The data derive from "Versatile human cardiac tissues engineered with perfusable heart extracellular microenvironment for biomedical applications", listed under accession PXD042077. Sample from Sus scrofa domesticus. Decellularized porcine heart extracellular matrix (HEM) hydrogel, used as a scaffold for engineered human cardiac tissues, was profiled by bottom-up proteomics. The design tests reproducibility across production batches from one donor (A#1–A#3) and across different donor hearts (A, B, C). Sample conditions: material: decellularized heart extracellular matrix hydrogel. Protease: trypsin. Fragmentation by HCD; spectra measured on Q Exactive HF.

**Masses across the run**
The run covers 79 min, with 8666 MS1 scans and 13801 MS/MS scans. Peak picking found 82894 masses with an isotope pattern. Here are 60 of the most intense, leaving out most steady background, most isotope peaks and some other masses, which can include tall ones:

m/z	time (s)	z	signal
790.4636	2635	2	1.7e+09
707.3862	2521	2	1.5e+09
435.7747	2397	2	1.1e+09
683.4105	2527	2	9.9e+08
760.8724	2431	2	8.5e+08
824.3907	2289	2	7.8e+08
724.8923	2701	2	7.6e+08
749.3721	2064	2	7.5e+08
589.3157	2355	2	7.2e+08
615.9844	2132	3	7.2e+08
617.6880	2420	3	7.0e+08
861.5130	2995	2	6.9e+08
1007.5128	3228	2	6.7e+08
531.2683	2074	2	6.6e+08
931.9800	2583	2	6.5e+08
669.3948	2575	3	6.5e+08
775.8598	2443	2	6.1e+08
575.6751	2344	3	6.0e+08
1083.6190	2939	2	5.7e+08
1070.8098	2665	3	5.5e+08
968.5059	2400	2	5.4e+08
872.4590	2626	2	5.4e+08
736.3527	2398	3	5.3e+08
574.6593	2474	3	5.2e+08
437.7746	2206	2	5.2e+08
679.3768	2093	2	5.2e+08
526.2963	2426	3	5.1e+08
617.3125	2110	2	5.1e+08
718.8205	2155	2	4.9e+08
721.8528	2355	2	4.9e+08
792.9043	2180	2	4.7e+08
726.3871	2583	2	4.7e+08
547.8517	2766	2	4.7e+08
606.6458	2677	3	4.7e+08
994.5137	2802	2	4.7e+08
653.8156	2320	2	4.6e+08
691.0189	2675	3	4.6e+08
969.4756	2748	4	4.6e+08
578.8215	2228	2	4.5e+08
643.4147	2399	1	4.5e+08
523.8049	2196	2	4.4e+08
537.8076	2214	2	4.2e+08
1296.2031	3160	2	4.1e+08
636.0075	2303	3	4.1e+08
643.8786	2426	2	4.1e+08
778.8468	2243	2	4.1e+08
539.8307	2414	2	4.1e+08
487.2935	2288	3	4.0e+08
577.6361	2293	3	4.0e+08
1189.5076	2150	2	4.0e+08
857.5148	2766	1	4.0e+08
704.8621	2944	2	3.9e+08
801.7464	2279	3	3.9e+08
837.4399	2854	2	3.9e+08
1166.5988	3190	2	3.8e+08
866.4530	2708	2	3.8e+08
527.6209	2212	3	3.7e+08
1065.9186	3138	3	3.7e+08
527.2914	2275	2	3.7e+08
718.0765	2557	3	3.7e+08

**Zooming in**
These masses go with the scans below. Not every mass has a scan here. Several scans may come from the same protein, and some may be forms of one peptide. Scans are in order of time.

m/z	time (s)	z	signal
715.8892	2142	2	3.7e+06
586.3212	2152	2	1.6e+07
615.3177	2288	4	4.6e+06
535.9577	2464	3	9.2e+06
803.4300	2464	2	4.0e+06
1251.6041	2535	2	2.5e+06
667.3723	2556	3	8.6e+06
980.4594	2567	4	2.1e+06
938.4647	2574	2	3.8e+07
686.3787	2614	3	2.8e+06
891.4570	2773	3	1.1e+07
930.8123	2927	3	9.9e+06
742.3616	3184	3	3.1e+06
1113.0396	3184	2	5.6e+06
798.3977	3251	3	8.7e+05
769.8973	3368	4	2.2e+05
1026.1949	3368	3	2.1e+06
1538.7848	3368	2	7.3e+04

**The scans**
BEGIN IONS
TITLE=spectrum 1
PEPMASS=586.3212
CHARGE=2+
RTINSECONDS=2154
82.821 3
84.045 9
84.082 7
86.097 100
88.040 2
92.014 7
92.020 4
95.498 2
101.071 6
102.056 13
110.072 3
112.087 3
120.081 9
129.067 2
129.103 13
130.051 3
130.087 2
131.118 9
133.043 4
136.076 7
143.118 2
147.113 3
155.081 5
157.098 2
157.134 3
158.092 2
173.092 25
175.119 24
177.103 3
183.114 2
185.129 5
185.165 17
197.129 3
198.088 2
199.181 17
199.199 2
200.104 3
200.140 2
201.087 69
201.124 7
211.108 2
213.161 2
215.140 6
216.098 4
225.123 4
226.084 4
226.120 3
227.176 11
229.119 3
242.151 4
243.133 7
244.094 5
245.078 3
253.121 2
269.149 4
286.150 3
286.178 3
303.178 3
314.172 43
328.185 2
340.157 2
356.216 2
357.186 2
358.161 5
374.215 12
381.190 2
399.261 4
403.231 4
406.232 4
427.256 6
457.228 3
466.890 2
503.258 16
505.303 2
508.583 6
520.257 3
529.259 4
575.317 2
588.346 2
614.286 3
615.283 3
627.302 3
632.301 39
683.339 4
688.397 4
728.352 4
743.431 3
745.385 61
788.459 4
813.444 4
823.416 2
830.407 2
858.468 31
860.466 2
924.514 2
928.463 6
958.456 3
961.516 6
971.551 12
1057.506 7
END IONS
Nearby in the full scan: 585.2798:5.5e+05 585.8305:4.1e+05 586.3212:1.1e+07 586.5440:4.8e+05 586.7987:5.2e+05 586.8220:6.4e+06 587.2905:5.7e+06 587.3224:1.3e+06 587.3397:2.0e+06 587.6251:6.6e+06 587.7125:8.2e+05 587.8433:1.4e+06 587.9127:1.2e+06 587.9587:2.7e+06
What it could be:
1. AELLLEEAQR (confidence 0.99)
Source protein: Laminin subunit beta-1 (A0A8D1QYF3)
Fragment ions: 84.045 -> immonium E-H2O, 86.097 -> immonium L/I, 101.071 -> immonium Q, 102.056 -> immonium E, 112.087 -> immonium R-NH3, 158.092 -> y1-NH3, 173.092 -> a2, 175.119 -> y1, 199.181 -> int(LL-CO), 200.104 -> int(AQ), 201.087 -> b2, 215.140 -> int(EL-CO), 225.123 -> int(EL-H2O), 227.176 -> int(LL), 243.133 -> int(EL), 286.150 -> y2-NH3, 286.178 -> a3, 303.178 -> y2, 314.172 -> b3, 356.216 -> int(ELL), 357.186 -> y3-NH3, 374.215 -> y3, 399.261 -> a4, 427.256 -> b4, 503.258 -> y4, 614.286 -> y5-H2O, 632.301 -> y5, 728.352 -> y6-NH3, 745.385 -> y6, 858.468 -> y7, 971.551 -> y8

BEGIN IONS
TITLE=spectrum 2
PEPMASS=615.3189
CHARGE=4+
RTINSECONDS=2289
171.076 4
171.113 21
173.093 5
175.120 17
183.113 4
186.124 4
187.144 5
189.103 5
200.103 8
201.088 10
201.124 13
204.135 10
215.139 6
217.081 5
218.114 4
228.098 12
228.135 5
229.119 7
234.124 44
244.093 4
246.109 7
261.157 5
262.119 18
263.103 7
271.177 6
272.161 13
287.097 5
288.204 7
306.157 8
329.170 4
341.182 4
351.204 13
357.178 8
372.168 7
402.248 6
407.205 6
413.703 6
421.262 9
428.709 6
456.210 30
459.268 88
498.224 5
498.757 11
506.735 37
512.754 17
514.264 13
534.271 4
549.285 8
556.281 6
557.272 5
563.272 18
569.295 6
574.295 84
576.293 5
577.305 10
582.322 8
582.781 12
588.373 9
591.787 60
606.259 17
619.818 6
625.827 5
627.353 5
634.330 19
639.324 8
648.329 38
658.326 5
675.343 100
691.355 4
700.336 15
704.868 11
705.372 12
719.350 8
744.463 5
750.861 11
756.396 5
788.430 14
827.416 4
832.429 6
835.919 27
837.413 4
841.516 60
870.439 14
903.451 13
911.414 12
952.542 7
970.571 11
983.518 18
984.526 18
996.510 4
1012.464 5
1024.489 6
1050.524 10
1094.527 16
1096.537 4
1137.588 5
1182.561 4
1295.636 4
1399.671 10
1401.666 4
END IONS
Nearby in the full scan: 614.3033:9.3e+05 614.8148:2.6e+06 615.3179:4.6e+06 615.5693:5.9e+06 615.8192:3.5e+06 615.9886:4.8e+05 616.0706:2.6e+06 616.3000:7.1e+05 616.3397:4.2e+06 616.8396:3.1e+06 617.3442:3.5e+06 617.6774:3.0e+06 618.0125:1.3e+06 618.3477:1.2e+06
What it could be:
1. AVTPAHPANHADIIFDITDGNLR (confidence 0.99)
Source protein: Fibulin-1 (FBLN1, A0A4X1VYX8)
Fragment ions: 171.113 -> b2, 175.120 -> y1, 183.113 -> int(VT-H2O), 187.144 -> int(IT-CO), 201.124 -> int(VT), 215.139 -> int(IT), 217.081 -> int(TD), 228.135 -> int(NL), 229.119 -> int(DI), 263.103 -> int(FD), 271.177 -> y2-NH3, 272.161 -> b3, 287.097 -> int(DGN), 288.204 -> y2, 306.157 -> int(PAH), 329.170 -> y6-H2O(2+), 351.204 -> b4-H2O, 402.248 -> y3, 407.205 -> int(TPAH), 459.268 -> y4, 498.757 -> b10(2+), 534.271 -> b11(2+), 556.281 -> y5-H2O, 557.272 -> y5-NH3, 574.295 -> y5, 577.305 -> b6, 582.781 -> b12-H2O(2+), 591.787 -> b12(2+), 606.259 -> int(PANHAD), 639.324 -> b13-H2O(2+), 648.329 -> b13(2+), 658.326 -> y6-NH3, 675.343 -> y6, 704.868 -> b14(2+), 705.372 -> b14(2+) isotope, 788.430 -> y7, 827.416 -> b16-NH3(2+), 835.919 -> b16(2+), 903.451 -> y8, 996.510 -> b10, 1050.524 -> y9, 1182.561 -> b12, 1295.636 -> b13

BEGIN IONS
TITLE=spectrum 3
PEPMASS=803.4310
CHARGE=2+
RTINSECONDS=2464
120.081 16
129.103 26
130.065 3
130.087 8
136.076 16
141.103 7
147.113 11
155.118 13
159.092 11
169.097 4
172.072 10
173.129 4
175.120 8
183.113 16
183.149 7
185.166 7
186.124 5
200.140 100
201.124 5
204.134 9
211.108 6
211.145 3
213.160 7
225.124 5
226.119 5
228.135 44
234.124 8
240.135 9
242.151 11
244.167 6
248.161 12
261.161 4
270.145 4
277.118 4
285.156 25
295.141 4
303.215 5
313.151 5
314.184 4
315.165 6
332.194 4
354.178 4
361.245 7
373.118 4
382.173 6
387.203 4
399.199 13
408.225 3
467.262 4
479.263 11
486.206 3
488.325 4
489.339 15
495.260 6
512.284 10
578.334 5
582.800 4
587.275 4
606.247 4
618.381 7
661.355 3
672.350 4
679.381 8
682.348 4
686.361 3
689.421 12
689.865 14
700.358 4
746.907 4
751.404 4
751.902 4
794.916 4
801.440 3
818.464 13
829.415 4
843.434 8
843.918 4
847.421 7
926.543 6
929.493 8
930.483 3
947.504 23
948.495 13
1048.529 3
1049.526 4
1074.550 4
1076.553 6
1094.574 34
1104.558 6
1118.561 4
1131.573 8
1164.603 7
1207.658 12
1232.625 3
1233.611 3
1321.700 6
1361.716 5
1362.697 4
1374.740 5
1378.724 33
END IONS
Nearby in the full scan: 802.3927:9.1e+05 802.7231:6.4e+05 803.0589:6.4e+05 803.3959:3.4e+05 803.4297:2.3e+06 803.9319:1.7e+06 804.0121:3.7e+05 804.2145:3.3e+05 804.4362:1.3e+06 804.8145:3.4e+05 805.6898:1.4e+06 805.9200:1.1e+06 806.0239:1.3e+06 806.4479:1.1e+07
What it could be:
1. NIGNLFEEAEKLTK (confidence 0.99)
Source protein: Laminin subunit beta-1 (A0A8D1QYF3)
Fragment ions: 120.081 -> immonium F, 129.103 -> y1-H2O, 130.087 -> y1-NH3, 147.113 -> y1, 172.072 -> int(GN), 200.140 -> a2, 211.108 -> b2-NH3, 228.135 -> b2, 248.161 -> y2, 261.161 -> int(LF), 277.118 -> int(FE), 285.156 -> b3, 361.245 -> y3, 382.173 -> b4-NH3, 399.199 -> b4, 489.339 -> y4, 495.260 -> b5-NH3, 512.284 -> b5, 618.381 -> y5, 661.355 -> y11(2+), 689.421 -> y6, 689.865 -> y12(2+), 794.916 -> p-NH3(2+), 801.440 -> y7-NH3, 818.464 -> y7, 929.493 -> y8-H2O, 930.483 -> y8-NH3, 947.504 -> y8, 1094.574 -> y9, 1207.658 -> y10, 1321.700 -> y11, 1378.724 -> y12

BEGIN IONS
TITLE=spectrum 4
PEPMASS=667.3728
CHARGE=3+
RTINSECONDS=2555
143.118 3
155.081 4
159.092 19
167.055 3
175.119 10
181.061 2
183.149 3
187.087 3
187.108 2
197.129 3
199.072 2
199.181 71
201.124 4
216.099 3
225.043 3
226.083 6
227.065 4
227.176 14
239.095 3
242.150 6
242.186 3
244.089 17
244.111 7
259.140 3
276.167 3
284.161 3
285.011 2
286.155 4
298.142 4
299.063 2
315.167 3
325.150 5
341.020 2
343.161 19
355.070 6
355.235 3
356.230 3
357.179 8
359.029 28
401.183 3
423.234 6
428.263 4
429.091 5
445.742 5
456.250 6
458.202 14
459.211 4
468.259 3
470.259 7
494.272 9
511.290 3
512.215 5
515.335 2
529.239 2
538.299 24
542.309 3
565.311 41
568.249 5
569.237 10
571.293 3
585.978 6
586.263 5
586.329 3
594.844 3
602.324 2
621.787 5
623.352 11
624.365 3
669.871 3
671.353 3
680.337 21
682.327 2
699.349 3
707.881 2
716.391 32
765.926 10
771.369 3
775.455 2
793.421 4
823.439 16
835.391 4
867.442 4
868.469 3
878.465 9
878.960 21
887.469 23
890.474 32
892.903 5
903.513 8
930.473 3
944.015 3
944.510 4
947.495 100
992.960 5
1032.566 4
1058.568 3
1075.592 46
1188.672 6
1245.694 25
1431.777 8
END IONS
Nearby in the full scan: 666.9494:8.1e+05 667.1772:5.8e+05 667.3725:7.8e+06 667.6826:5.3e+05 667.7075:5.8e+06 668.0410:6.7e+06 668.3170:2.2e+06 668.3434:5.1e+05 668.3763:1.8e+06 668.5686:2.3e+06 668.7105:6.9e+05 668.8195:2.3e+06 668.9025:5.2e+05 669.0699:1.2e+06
What it could be:
1. LIQDVWGIKGPIDAAFTR (confidence 0.99)
Source protein: Vitronectin (VTN, P48819)
Fragment ions: 155.081 -> int(GP), 159.092 -> immonium W, 175.119 -> y1, 199.181 -> a2, 227.176 -> b2, 242.150 -> int(IQ), 242.186 -> int(IK), 259.140 -> y2-NH3, 276.167 -> y2, 286.155 -> int(VW), 343.161 -> int(QDV), 355.235 -> b3, 356.230 -> int(GIKG), 357.179 -> int(IQD), 401.183 -> int(DVW), 423.234 -> y3, 445.742 -> y8(2+), 458.202 -> int(DVWG), 470.259 -> b4, 494.272 -> y4, 529.239 -> int(QDVW), 538.299 -> y10(2+), 565.311 -> y5, 586.329 -> y11-NH3(2+), 594.844 -> y11(2+), 623.352 -> y12(2+), 680.337 -> y6, 707.881 -> y13-NH3(2+), 716.391 -> y13(2+), 765.926 -> y14(2+), 793.421 -> y7, 823.439 -> y15(2+), 878.465 -> y16-H2O(2+), 878.960 -> y16-NH3(2+), 887.469 -> y16(2+), 890.474 -> y8, 930.473 -> y9-NH3, 944.015 -> y17(2+), 944.510 -> y17(2+) isotope, 947.495 -> y9, 1058.568 -> y10-NH3, 1075.592 -> y10, 1188.672 -> y11, 1245.694 -> y12, 1431.777 -> y13

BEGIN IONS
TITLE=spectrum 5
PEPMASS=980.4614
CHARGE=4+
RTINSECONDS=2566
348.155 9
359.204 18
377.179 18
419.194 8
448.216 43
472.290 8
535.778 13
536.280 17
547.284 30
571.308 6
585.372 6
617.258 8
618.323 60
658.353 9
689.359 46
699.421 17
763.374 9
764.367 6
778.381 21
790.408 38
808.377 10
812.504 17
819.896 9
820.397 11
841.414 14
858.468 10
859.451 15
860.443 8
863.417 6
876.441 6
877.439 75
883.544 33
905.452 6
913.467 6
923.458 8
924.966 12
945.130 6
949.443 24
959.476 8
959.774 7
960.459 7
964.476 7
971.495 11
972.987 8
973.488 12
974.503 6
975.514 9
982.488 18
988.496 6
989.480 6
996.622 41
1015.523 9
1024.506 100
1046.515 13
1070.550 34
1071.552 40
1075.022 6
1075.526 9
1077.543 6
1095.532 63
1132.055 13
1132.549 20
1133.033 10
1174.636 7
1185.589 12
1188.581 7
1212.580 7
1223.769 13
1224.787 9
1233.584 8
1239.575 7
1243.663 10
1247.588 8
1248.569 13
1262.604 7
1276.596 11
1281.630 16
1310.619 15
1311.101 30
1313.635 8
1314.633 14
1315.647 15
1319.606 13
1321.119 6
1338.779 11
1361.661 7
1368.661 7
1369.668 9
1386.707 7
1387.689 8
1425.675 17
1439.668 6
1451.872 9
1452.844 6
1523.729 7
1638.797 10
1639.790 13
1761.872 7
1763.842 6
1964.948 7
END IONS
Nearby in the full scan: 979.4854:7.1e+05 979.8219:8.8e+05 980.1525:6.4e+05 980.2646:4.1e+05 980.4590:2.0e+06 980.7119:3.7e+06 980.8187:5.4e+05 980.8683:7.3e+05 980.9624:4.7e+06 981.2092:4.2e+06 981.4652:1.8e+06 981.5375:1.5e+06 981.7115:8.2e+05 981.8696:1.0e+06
What it could be:
1. AFEASEKWPNLIHDPLDQGNC[Carbamidomethyl]AGSWAFSTAAVASDR (confidence 0.99)
Source protein: Tubulointerstitial nephritis antigen like 1 (TINAGL1, A0A8D0UVX6)
Fragment ions: 348.155 -> b3, 377.179 -> y3, 419.194 -> b4, 448.216 -> y4, 547.284 -> y5, 617.258 -> b6-H2O, 618.323 -> y6, 689.359 -> y7, 790.408 -> y8, 808.377 -> b21(3+), 819.896 -> b14(2+), 820.397 -> b14(2+) isotope, 877.439 -> y9, 924.966 -> b16(2+), 949.443 -> b8, 973.488 -> b17-H2O(2+), 982.488 -> b17(2+), 1024.506 -> y10, 1046.515 -> b18(2+), 1075.022 -> b19(2+), 1075.526 -> b19(2+) isotope, 1077.543 -> y11-H2O, 1132.055 -> b20(2+), 1132.549 -> b20(2+) isotope, 1247.588 -> b22(2+), 1281.630 -> y12, 1311.101 -> b24-NH3(2+), 1319.606 -> b24(2+), 1368.661 -> y13, 1369.668 -> b12-NH3, 1386.707 -> b12, 1425.675 -> y14, 1439.668 -> b26-NH3(2+), 1638.797 -> b14, 1639.790 -> b14 isotope

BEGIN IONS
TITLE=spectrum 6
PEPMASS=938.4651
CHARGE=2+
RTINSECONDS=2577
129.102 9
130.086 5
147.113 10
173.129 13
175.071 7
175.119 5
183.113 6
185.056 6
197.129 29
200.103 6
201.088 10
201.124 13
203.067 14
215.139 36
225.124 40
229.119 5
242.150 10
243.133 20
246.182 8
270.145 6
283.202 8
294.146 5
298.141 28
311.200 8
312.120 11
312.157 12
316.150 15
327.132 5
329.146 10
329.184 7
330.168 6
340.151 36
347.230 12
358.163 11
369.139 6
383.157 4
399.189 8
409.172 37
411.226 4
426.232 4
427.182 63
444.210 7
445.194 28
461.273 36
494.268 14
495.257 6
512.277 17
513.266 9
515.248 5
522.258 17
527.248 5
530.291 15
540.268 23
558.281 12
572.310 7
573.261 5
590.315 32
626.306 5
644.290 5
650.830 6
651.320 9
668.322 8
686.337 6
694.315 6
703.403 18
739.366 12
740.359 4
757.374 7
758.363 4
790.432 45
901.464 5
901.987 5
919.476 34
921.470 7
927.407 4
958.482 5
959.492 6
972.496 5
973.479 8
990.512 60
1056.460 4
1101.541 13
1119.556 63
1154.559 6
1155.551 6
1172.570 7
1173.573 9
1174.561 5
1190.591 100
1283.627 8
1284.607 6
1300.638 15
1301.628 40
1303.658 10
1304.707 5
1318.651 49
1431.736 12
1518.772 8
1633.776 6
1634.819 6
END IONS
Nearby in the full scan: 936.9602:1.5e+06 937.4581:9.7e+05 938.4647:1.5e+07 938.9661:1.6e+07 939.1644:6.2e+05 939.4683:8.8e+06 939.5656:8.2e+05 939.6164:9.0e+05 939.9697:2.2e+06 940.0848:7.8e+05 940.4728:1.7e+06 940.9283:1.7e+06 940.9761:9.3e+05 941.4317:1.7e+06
What it could be:
1. ELDSLQAEAESLENTVK (confidence 0.99)
Source protein: Laminin subunit beta-1 (A0A8D1QYF3)
Fragment ions: 129.102 -> y1-H2O, 130.086 -> y1-NH3, 147.113 -> y1, 173.129 -> int(SL-CO), 175.071 -> int(DS-CO), 183.113 -> int(SL-H2O), 185.056 -> int(DS-H2O), 200.103 -> int(QA), 201.088 -> int(AE), 201.124 -> int(SL), 203.067 -> int(DS), 215.139 -> a2, 225.124 -> b2-H2O, 229.119 -> int(LD), 242.150 -> int(LQ), 243.133 -> b2, 246.182 -> y2, 298.141 -> int(LDS-H2O), 316.150 -> int(LDS), 329.146 -> int(QAE), 329.184 -> int(SLQ), 330.168 -> a3, 340.151 -> b3-H2O, 347.230 -> y3, 358.163 -> b3, 427.182 -> b4-H2O, 444.210 -> int(DSLQ), 445.194 -> b4, 461.273 -> y4, 540.268 -> b5-H2O, 558.281 -> b5, 572.310 -> y5-H2O, 590.315 -> y5, 650.830 -> y12-H2O(2+), 651.320 -> y12-NH3(2+), 668.322 -> b6-H2O, 686.337 -> b6, 703.403 -> y6, 739.366 -> b7-H2O, 757.374 -> b7, 790.432 -> y7, 901.464 -> y8-H2O, 919.476 -> y8, 972.496 -> y9-H2O, 973.479 -> y9-NH3, 990.512 -> y9, 1101.541 -> y10-H2O, 1119.556 -> y10, 1173.573 -> y11-NH3, 1190.591 -> y11, 1300.638 -> y12-H2O, 1301.628 -> y12-NH3, 1318.651 -> y12, 1431.736 -> y13, 1518.772 -> y14

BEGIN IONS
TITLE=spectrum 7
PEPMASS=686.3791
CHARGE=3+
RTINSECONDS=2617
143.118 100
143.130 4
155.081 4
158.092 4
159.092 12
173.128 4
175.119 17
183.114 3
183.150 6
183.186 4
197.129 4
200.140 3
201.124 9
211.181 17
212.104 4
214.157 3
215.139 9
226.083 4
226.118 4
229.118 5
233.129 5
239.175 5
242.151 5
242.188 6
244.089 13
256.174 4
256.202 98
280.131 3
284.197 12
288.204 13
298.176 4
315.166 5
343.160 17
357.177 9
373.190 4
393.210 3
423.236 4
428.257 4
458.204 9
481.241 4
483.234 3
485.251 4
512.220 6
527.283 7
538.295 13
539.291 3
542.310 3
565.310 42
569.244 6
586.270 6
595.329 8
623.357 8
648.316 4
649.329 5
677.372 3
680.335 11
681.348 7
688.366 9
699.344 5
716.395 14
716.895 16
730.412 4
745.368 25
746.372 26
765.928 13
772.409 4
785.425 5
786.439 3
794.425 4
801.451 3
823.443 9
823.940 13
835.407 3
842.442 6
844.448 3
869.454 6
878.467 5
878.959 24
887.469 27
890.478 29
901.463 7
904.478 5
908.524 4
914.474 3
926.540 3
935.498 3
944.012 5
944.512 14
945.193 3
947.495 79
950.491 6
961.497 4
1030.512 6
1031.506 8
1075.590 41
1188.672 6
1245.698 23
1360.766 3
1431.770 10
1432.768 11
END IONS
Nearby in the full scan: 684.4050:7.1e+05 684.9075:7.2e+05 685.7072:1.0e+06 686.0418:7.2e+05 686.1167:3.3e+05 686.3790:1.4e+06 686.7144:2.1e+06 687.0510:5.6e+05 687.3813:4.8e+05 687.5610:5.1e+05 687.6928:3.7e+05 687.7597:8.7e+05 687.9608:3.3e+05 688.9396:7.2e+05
Against scan 4, this peptide measures about 57.02 Da heavier. The peaks in common include that scan's y12, y12(2+), y13, y13(2+), y14(2+), y15(2+), y16(2+) and y17(2+). Moved by the same mass: scan 4's b2 to 284.197, b4 to 527.283.
What it could be:
1. [Carbamidomethyl]-LIQDVWGIKGPIDAAFTR (confidence 0.80)
Source protein: Vitronectin (VTN, P48819), if the peptide is right
Fragment ions: 143.118 -> a1, 155.081 -> int(GP), 158.092 -> y1-NH3, 159.092 -> immonium W, 175.119 -> y1, 201.124 -> int(ID-CO), 214.157 -> int(IQ-CO), 229.118 -> int(ID), 242.151 -> int(IQ), 242.188 -> int(IK), 256.202 -> a2, 284.197 -> b2, 343.160 -> int(QDV), 357.177 -> int(IQD), 423.236 -> y3, 458.204 -> int(DVWG), 527.283 -> b4, 538.295 -> y10(2+), 565.310 -> y5, 623.357 -> y12(2+), 680.335 -> y6, 716.395 -> y13(2+), 716.895 -> y13(2+) isotope, 765.928 -> y14(2+), 794.425 -> b6-H2O, 823.443 -> y15(2+), 823.940 -> y15(2+) isotope, 869.454 -> b7, 878.467 -> y16-H2O(2+), 878.959 -> y16-NH3(2+), 887.469 -> y16(2+), 890.478 -> y8, 935.498 -> y17-NH3(2+), 944.012 -> y17(2+), 947.495 -> y9, 1075.590 -> y10, 1188.672 -> y11, 1245.698 -> y12, 1360.766 -> b12-NH3, 1431.770 -> y13, 1432.768 -> y13 isotope

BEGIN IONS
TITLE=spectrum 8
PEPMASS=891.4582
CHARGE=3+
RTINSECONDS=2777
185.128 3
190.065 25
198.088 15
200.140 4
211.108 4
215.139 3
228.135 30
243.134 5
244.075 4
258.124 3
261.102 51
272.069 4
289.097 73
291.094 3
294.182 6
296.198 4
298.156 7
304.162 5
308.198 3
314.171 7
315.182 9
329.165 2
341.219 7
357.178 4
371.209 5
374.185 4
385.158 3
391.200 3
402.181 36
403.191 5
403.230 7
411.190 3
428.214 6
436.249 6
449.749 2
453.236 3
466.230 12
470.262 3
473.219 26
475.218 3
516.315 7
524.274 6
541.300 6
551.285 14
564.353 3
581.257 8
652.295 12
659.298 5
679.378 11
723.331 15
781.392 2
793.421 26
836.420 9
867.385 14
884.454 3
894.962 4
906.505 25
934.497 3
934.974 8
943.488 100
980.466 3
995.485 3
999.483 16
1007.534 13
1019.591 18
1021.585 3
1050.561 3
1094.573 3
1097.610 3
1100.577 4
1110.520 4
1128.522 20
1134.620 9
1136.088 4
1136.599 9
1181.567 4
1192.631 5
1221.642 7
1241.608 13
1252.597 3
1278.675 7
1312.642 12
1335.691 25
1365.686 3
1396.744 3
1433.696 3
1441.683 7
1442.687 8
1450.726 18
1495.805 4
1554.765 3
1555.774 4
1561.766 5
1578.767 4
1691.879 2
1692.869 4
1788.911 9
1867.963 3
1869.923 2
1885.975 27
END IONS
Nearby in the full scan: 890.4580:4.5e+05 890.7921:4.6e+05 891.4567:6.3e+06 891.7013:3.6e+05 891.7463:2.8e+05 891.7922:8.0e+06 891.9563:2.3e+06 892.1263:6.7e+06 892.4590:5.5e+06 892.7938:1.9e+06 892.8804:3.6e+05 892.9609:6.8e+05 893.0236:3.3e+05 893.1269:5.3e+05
What it could be: unassigned

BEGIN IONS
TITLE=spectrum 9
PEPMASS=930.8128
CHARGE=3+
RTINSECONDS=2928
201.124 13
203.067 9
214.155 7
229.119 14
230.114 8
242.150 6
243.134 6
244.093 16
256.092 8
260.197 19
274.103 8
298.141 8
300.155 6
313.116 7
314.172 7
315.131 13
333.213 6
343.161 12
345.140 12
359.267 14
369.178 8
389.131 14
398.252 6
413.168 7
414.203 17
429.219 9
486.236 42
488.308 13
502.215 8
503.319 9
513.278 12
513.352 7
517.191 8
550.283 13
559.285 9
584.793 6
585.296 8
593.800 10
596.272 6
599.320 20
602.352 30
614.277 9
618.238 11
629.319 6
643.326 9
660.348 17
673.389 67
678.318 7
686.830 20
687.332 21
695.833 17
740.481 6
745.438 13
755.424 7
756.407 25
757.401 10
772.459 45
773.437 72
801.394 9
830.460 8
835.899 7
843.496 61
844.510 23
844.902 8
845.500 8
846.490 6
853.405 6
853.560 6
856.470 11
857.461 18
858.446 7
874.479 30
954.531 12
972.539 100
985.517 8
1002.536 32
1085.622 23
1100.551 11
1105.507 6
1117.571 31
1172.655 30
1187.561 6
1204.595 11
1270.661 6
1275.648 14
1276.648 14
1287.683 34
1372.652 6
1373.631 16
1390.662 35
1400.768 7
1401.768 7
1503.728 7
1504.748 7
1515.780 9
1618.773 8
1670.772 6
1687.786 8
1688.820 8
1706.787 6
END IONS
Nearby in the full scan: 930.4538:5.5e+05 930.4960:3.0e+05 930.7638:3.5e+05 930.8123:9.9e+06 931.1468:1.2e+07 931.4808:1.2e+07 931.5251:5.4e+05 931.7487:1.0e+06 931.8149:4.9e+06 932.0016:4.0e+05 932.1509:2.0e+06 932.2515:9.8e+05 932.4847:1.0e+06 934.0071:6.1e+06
What it could be:
1. QIRDFLTQDSADLDSIEAVANEVLK (confidence 0.99)
Source protein: Laminin subunit beta-1 (A0A8D1QYF3)
Fragment ions: 201.124 -> int(SI), 203.067 -> int(DS), 214.155 -> a2, 229.119 -> int(DL), 230.114 -> int(TQ), 242.150 -> b2, 243.134 -> int(IE), 244.093 -> int(QD), 256.092 -> int(DSA-H2O), 260.197 -> y2, 274.103 -> int(DSA), 300.155 -> int(ADL), 315.131 -> int(ANE), 343.161 -> int(NEV), 345.140 -> int(TQD), 359.267 -> y3, 389.131 -> int(DSAD), 398.252 -> b3, 488.308 -> y4, 513.278 -> b4, 550.283 -> b9-H2O(2+), 559.285 -> b9(2+), 593.800 -> b10-H2O(2+), 602.352 -> y5, 629.319 -> b11-H2O(2+), 643.326 -> b5-NH3, 660.348 -> b5, 673.389 -> y6, 686.830 -> b12-H2O(2+), 687.332 -> b12-H2O(2+) isotope, 695.833 -> b12(2+), 745.438 -> a6, 755.424 -> b6-H2O, 756.407 -> b6-NH3, 772.459 -> y7, 773.437 -> b6, 843.496 -> y8, 846.490 -> a7, 853.405 -> b15(2+), 856.470 -> b7-H2O, 857.461 -> b7-NH3, 874.479 -> b7, 954.531 -> y9-H2O, 972.539 -> y9, 985.517 -> b8-NH3, 1002.536 -> b8, 1085.622 -> y10, 1117.571 -> b9, 1172.655 -> y11, 1187.561 -> b10-NH3, 1204.595 -> b10, 1270.661 -> y12-NH3, 1287.683 -> y12, 1372.652 -> b12-H2O, 1373.631 -> b12-NH3, 1390.662 -> b12, 1400.768 -> y13, 1401.768 -> y13 isotope, 1515.780 -> y14, 1618.773 -> b14, 1687.786 -> b15-H2O
Probably co-isolated: IAELC[Carbamidomethyl]ANSIKDYELQLASYSSGLETLLNIPIKR [z=4] - 314.172 -> b3, 513.352 -> y4, 740.481 -> y6, 853.560 -> y7

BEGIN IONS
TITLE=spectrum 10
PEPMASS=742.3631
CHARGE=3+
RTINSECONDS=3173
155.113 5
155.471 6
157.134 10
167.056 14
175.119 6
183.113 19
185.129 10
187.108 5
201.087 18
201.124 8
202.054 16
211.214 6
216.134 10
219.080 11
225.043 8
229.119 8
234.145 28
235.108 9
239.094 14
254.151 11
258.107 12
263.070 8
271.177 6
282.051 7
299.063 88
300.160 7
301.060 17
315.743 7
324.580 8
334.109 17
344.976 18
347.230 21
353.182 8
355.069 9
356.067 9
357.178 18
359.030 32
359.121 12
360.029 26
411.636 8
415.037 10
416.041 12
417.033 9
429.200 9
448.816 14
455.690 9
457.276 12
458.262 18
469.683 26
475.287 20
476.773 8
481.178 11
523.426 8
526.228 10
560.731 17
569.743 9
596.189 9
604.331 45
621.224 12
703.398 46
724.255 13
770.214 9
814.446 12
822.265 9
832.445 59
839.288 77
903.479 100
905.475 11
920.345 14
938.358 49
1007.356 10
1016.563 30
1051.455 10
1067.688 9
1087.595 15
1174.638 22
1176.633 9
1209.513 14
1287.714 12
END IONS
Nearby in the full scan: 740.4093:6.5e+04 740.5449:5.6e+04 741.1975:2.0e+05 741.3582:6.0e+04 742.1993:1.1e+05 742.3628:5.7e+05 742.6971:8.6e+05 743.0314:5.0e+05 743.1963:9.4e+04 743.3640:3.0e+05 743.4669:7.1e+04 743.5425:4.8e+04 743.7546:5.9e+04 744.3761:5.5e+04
What it could be:
1. AM[Oxidation]DFDQDVLSALAEVEQLSK (confidence 0.99)
Source protein: Laminin subunit beta-1 (A0A8D1QYF3)
Fragment ions: 157.134 -> int(AL-CO), 183.113 -> int(LS-H2O), 185.129 -> int(AL), 201.087 -> int(AE), 201.124 -> int(LS), 216.134 -> y2-H2O, 219.080 -> b2, 229.119 -> int(EV), 234.145 -> y2, 258.107 -> int(EQ), 263.070 -> int(M[Oxidation]D), 334.109 -> b3, 347.230 -> y3, 357.178 -> int(VEQ), 359.121 -> int(DQD), 429.200 -> int(AEVE), 457.276 -> y4-H2O, 458.262 -> y4-NH3, 475.287 -> y4, 481.178 -> b4, 604.331 -> y5, 703.398 -> y6, 724.255 -> b6, 822.265 -> b7-NH3, 832.445 -> y7, 839.288 -> b7, 903.479 -> y8, 920.345 -> b8-H2O, 938.358 -> b8, 1016.563 -> y9, 1051.455 -> b9, 1087.595 -> y10, 1174.638 -> y11, 1209.513 -> b11, 1287.714 -> y12

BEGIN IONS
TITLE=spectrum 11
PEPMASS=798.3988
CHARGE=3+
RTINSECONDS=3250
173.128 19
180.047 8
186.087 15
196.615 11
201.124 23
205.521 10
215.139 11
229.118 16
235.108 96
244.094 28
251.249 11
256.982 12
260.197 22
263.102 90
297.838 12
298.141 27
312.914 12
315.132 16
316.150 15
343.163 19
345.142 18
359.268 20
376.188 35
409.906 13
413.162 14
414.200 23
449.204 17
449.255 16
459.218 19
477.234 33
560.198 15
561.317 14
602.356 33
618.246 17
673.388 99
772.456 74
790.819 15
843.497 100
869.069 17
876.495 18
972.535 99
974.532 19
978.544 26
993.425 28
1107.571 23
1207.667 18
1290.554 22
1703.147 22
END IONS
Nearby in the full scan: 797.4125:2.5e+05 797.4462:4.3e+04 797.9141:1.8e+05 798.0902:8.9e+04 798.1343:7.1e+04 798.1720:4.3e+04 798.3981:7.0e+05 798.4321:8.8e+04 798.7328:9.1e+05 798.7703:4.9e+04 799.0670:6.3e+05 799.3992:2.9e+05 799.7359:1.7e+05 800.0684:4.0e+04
Relative to scan 9, the neutral mass is about 397.24 Da lighter. The peaks in common include that scan's y2, y3, y5, y6, y7, y8 and y9. Moved by the same mass: scan 9's b5 to 263.102 (b2 here), b6 to 376.188 (b3 here), b7 to 477.234 (b4 here), b12 to 993.425 (b9 here).
What it could be:
1. DFLTQDSADLDSIEAVANEVLK (confidence 0.99)
Source protein: Laminin subunit beta-1 (A0A8D1QYF3)
Fragment ions: 173.128 -> int(SI-CO), 186.087 -> int(AN), 201.124 -> int(SI), 215.139 -> int(LT), 229.118 -> int(DL), 235.108 -> a2, 244.094 -> int(QD), 260.197 -> y2, 263.102 -> b2, 298.141 -> int(LDS-H2O), 315.132 -> int(ANE), 316.150 -> int(LDS), 343.163 -> int(NEV), 345.142 -> int(TQD), 359.268 -> y3, 376.188 -> b3, 414.200 -> int(VANE), 459.218 -> b4-H2O, 477.234 -> b4, 602.356 -> y5, 673.388 -> y6, 772.456 -> y7, 843.497 -> y8, 972.535 -> y9, 993.425 -> b9, 1290.554 -> b12-H2O

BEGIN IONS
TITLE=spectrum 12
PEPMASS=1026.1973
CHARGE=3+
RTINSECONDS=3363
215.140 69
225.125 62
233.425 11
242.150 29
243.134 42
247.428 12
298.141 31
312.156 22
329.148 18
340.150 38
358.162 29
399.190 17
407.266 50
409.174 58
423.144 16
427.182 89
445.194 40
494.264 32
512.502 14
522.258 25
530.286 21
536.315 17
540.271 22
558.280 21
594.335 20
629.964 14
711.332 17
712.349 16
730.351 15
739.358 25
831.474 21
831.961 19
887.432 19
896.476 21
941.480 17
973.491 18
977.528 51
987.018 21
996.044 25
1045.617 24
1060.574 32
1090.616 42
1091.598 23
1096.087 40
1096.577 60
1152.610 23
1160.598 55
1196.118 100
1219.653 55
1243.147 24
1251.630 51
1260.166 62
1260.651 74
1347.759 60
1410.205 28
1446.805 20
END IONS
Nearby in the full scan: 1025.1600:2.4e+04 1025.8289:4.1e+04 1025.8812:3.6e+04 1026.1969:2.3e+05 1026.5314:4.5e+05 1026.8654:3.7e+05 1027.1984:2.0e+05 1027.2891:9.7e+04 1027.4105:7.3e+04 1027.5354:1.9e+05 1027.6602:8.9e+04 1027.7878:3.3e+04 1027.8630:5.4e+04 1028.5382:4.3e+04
Compared with scan 6, the neutral mass is about 1200.65 Da heavier. Shared peaks include scan 6's b2, b3, b4 and b5. Moved by the same mass: that scan's y1 to 1347.759 (y11 here), y2 to 1446.805 (y12 here).
What it could be:
1. ELDSLQAEAESLENTVKELAEQLEFIK (confidence 0.99)
Source protein: Laminin subunit beta-1 (A0A8D1QYF3)
Fragment ions: 215.140 -> a2, 225.125 -> b2-H2O, 242.150 -> int(LQ), 243.134 -> b2, 329.148 -> int(QAE), 340.150 -> b3-H2O, 358.162 -> b3, 407.266 -> y3, 427.182 -> b4-H2O, 445.194 -> b4, 530.286 -> a5, 536.315 -> y4, 540.271 -> b5-H2O, 558.280 -> b5, 739.358 -> b7-H2O, 831.474 -> y14(2+), 977.528 -> y8, 987.018 -> y17-H2O(2+), 996.044 -> y17(2+), 1060.574 -> y18(2+), 1090.616 -> y9, 1096.087 -> y19(2+), 1160.598 -> y20(2+), 1196.118 -> y21(2+), 1219.653 -> y10, 1251.630 -> y22-NH3(2+), 1260.166 -> y22(2+), 1347.759 -> y11, 1446.805 -> y12

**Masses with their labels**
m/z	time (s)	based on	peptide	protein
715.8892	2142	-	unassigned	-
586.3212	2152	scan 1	AELLLEEAQR	Laminin subunit beta-1 (A0A8D1QYF3)
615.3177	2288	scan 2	AVTPAHPANHADIIFDITDGNLR	FBLN1
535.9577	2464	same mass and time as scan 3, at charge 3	NIGNLFEEAEKLTK	Laminin subunit beta-1 (A0A8D1QYF3)
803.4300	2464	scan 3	NIGNLFEEAEKLTK	Laminin subunit beta-1 (A0A8D1QYF3)
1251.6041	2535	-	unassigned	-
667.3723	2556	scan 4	LIQDVWGIKGPIDAAFTR	VTN
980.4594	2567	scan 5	AFEASEKWPNLIHDPLDQGNC[Carbamidomethyl]AGSWAFSTAAVASDR	TINAGL1
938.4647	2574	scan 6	ELDSLQAEAESLENTVK	Laminin subunit beta-1 (A0A8D1QYF3)
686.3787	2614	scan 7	[Carbamidomethyl]-LIQDVWGIKGPIDAAFTR (uncertain)	VTN, if the peptide is right
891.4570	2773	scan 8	unassigned	-
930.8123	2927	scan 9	QIRDFLTQDSADLDSIEAVANEVLK	Laminin subunit beta-1 (A0A8D1QYF3)
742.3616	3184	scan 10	AM[Oxidation]DFDQDVLSALAEVEQLSK	Laminin subunit beta-1 (A0A8D1QYF3)
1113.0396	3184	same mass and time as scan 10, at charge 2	AM[Oxidation]DFDQDVLSALAEVEQLSK	Laminin subunit beta-1 (A0A8D1QYF3)
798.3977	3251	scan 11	DFLTQDSADLDSIEAVANEVLK	Laminin subunit beta-1 (A0A8D1QYF3)
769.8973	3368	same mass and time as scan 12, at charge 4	ELDSLQAEAESLENTVKELAEQLEFIK	Laminin subunit beta-1 (A0A8D1QYF3)
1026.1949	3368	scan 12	ELDSLQAEAESLENTVKELAEQLEFIK	Laminin subunit beta-1 (A0A8D1QYF3)
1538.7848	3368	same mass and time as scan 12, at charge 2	ELDSLQAEAESLENTVKELAEQLEFIK	Laminin subunit beta-1 (A0A8D1QYF3)

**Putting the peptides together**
- Scans 1, 3, 6, 9, 10, 11 and 12: 7 peptides of Laminin subunit beta-1 (A0A8D1QYF3). These scans cover residues 1339-1352, 1378-1404, 1538-1557, 1600-1624 and 1665-1674 of its 1848 residues.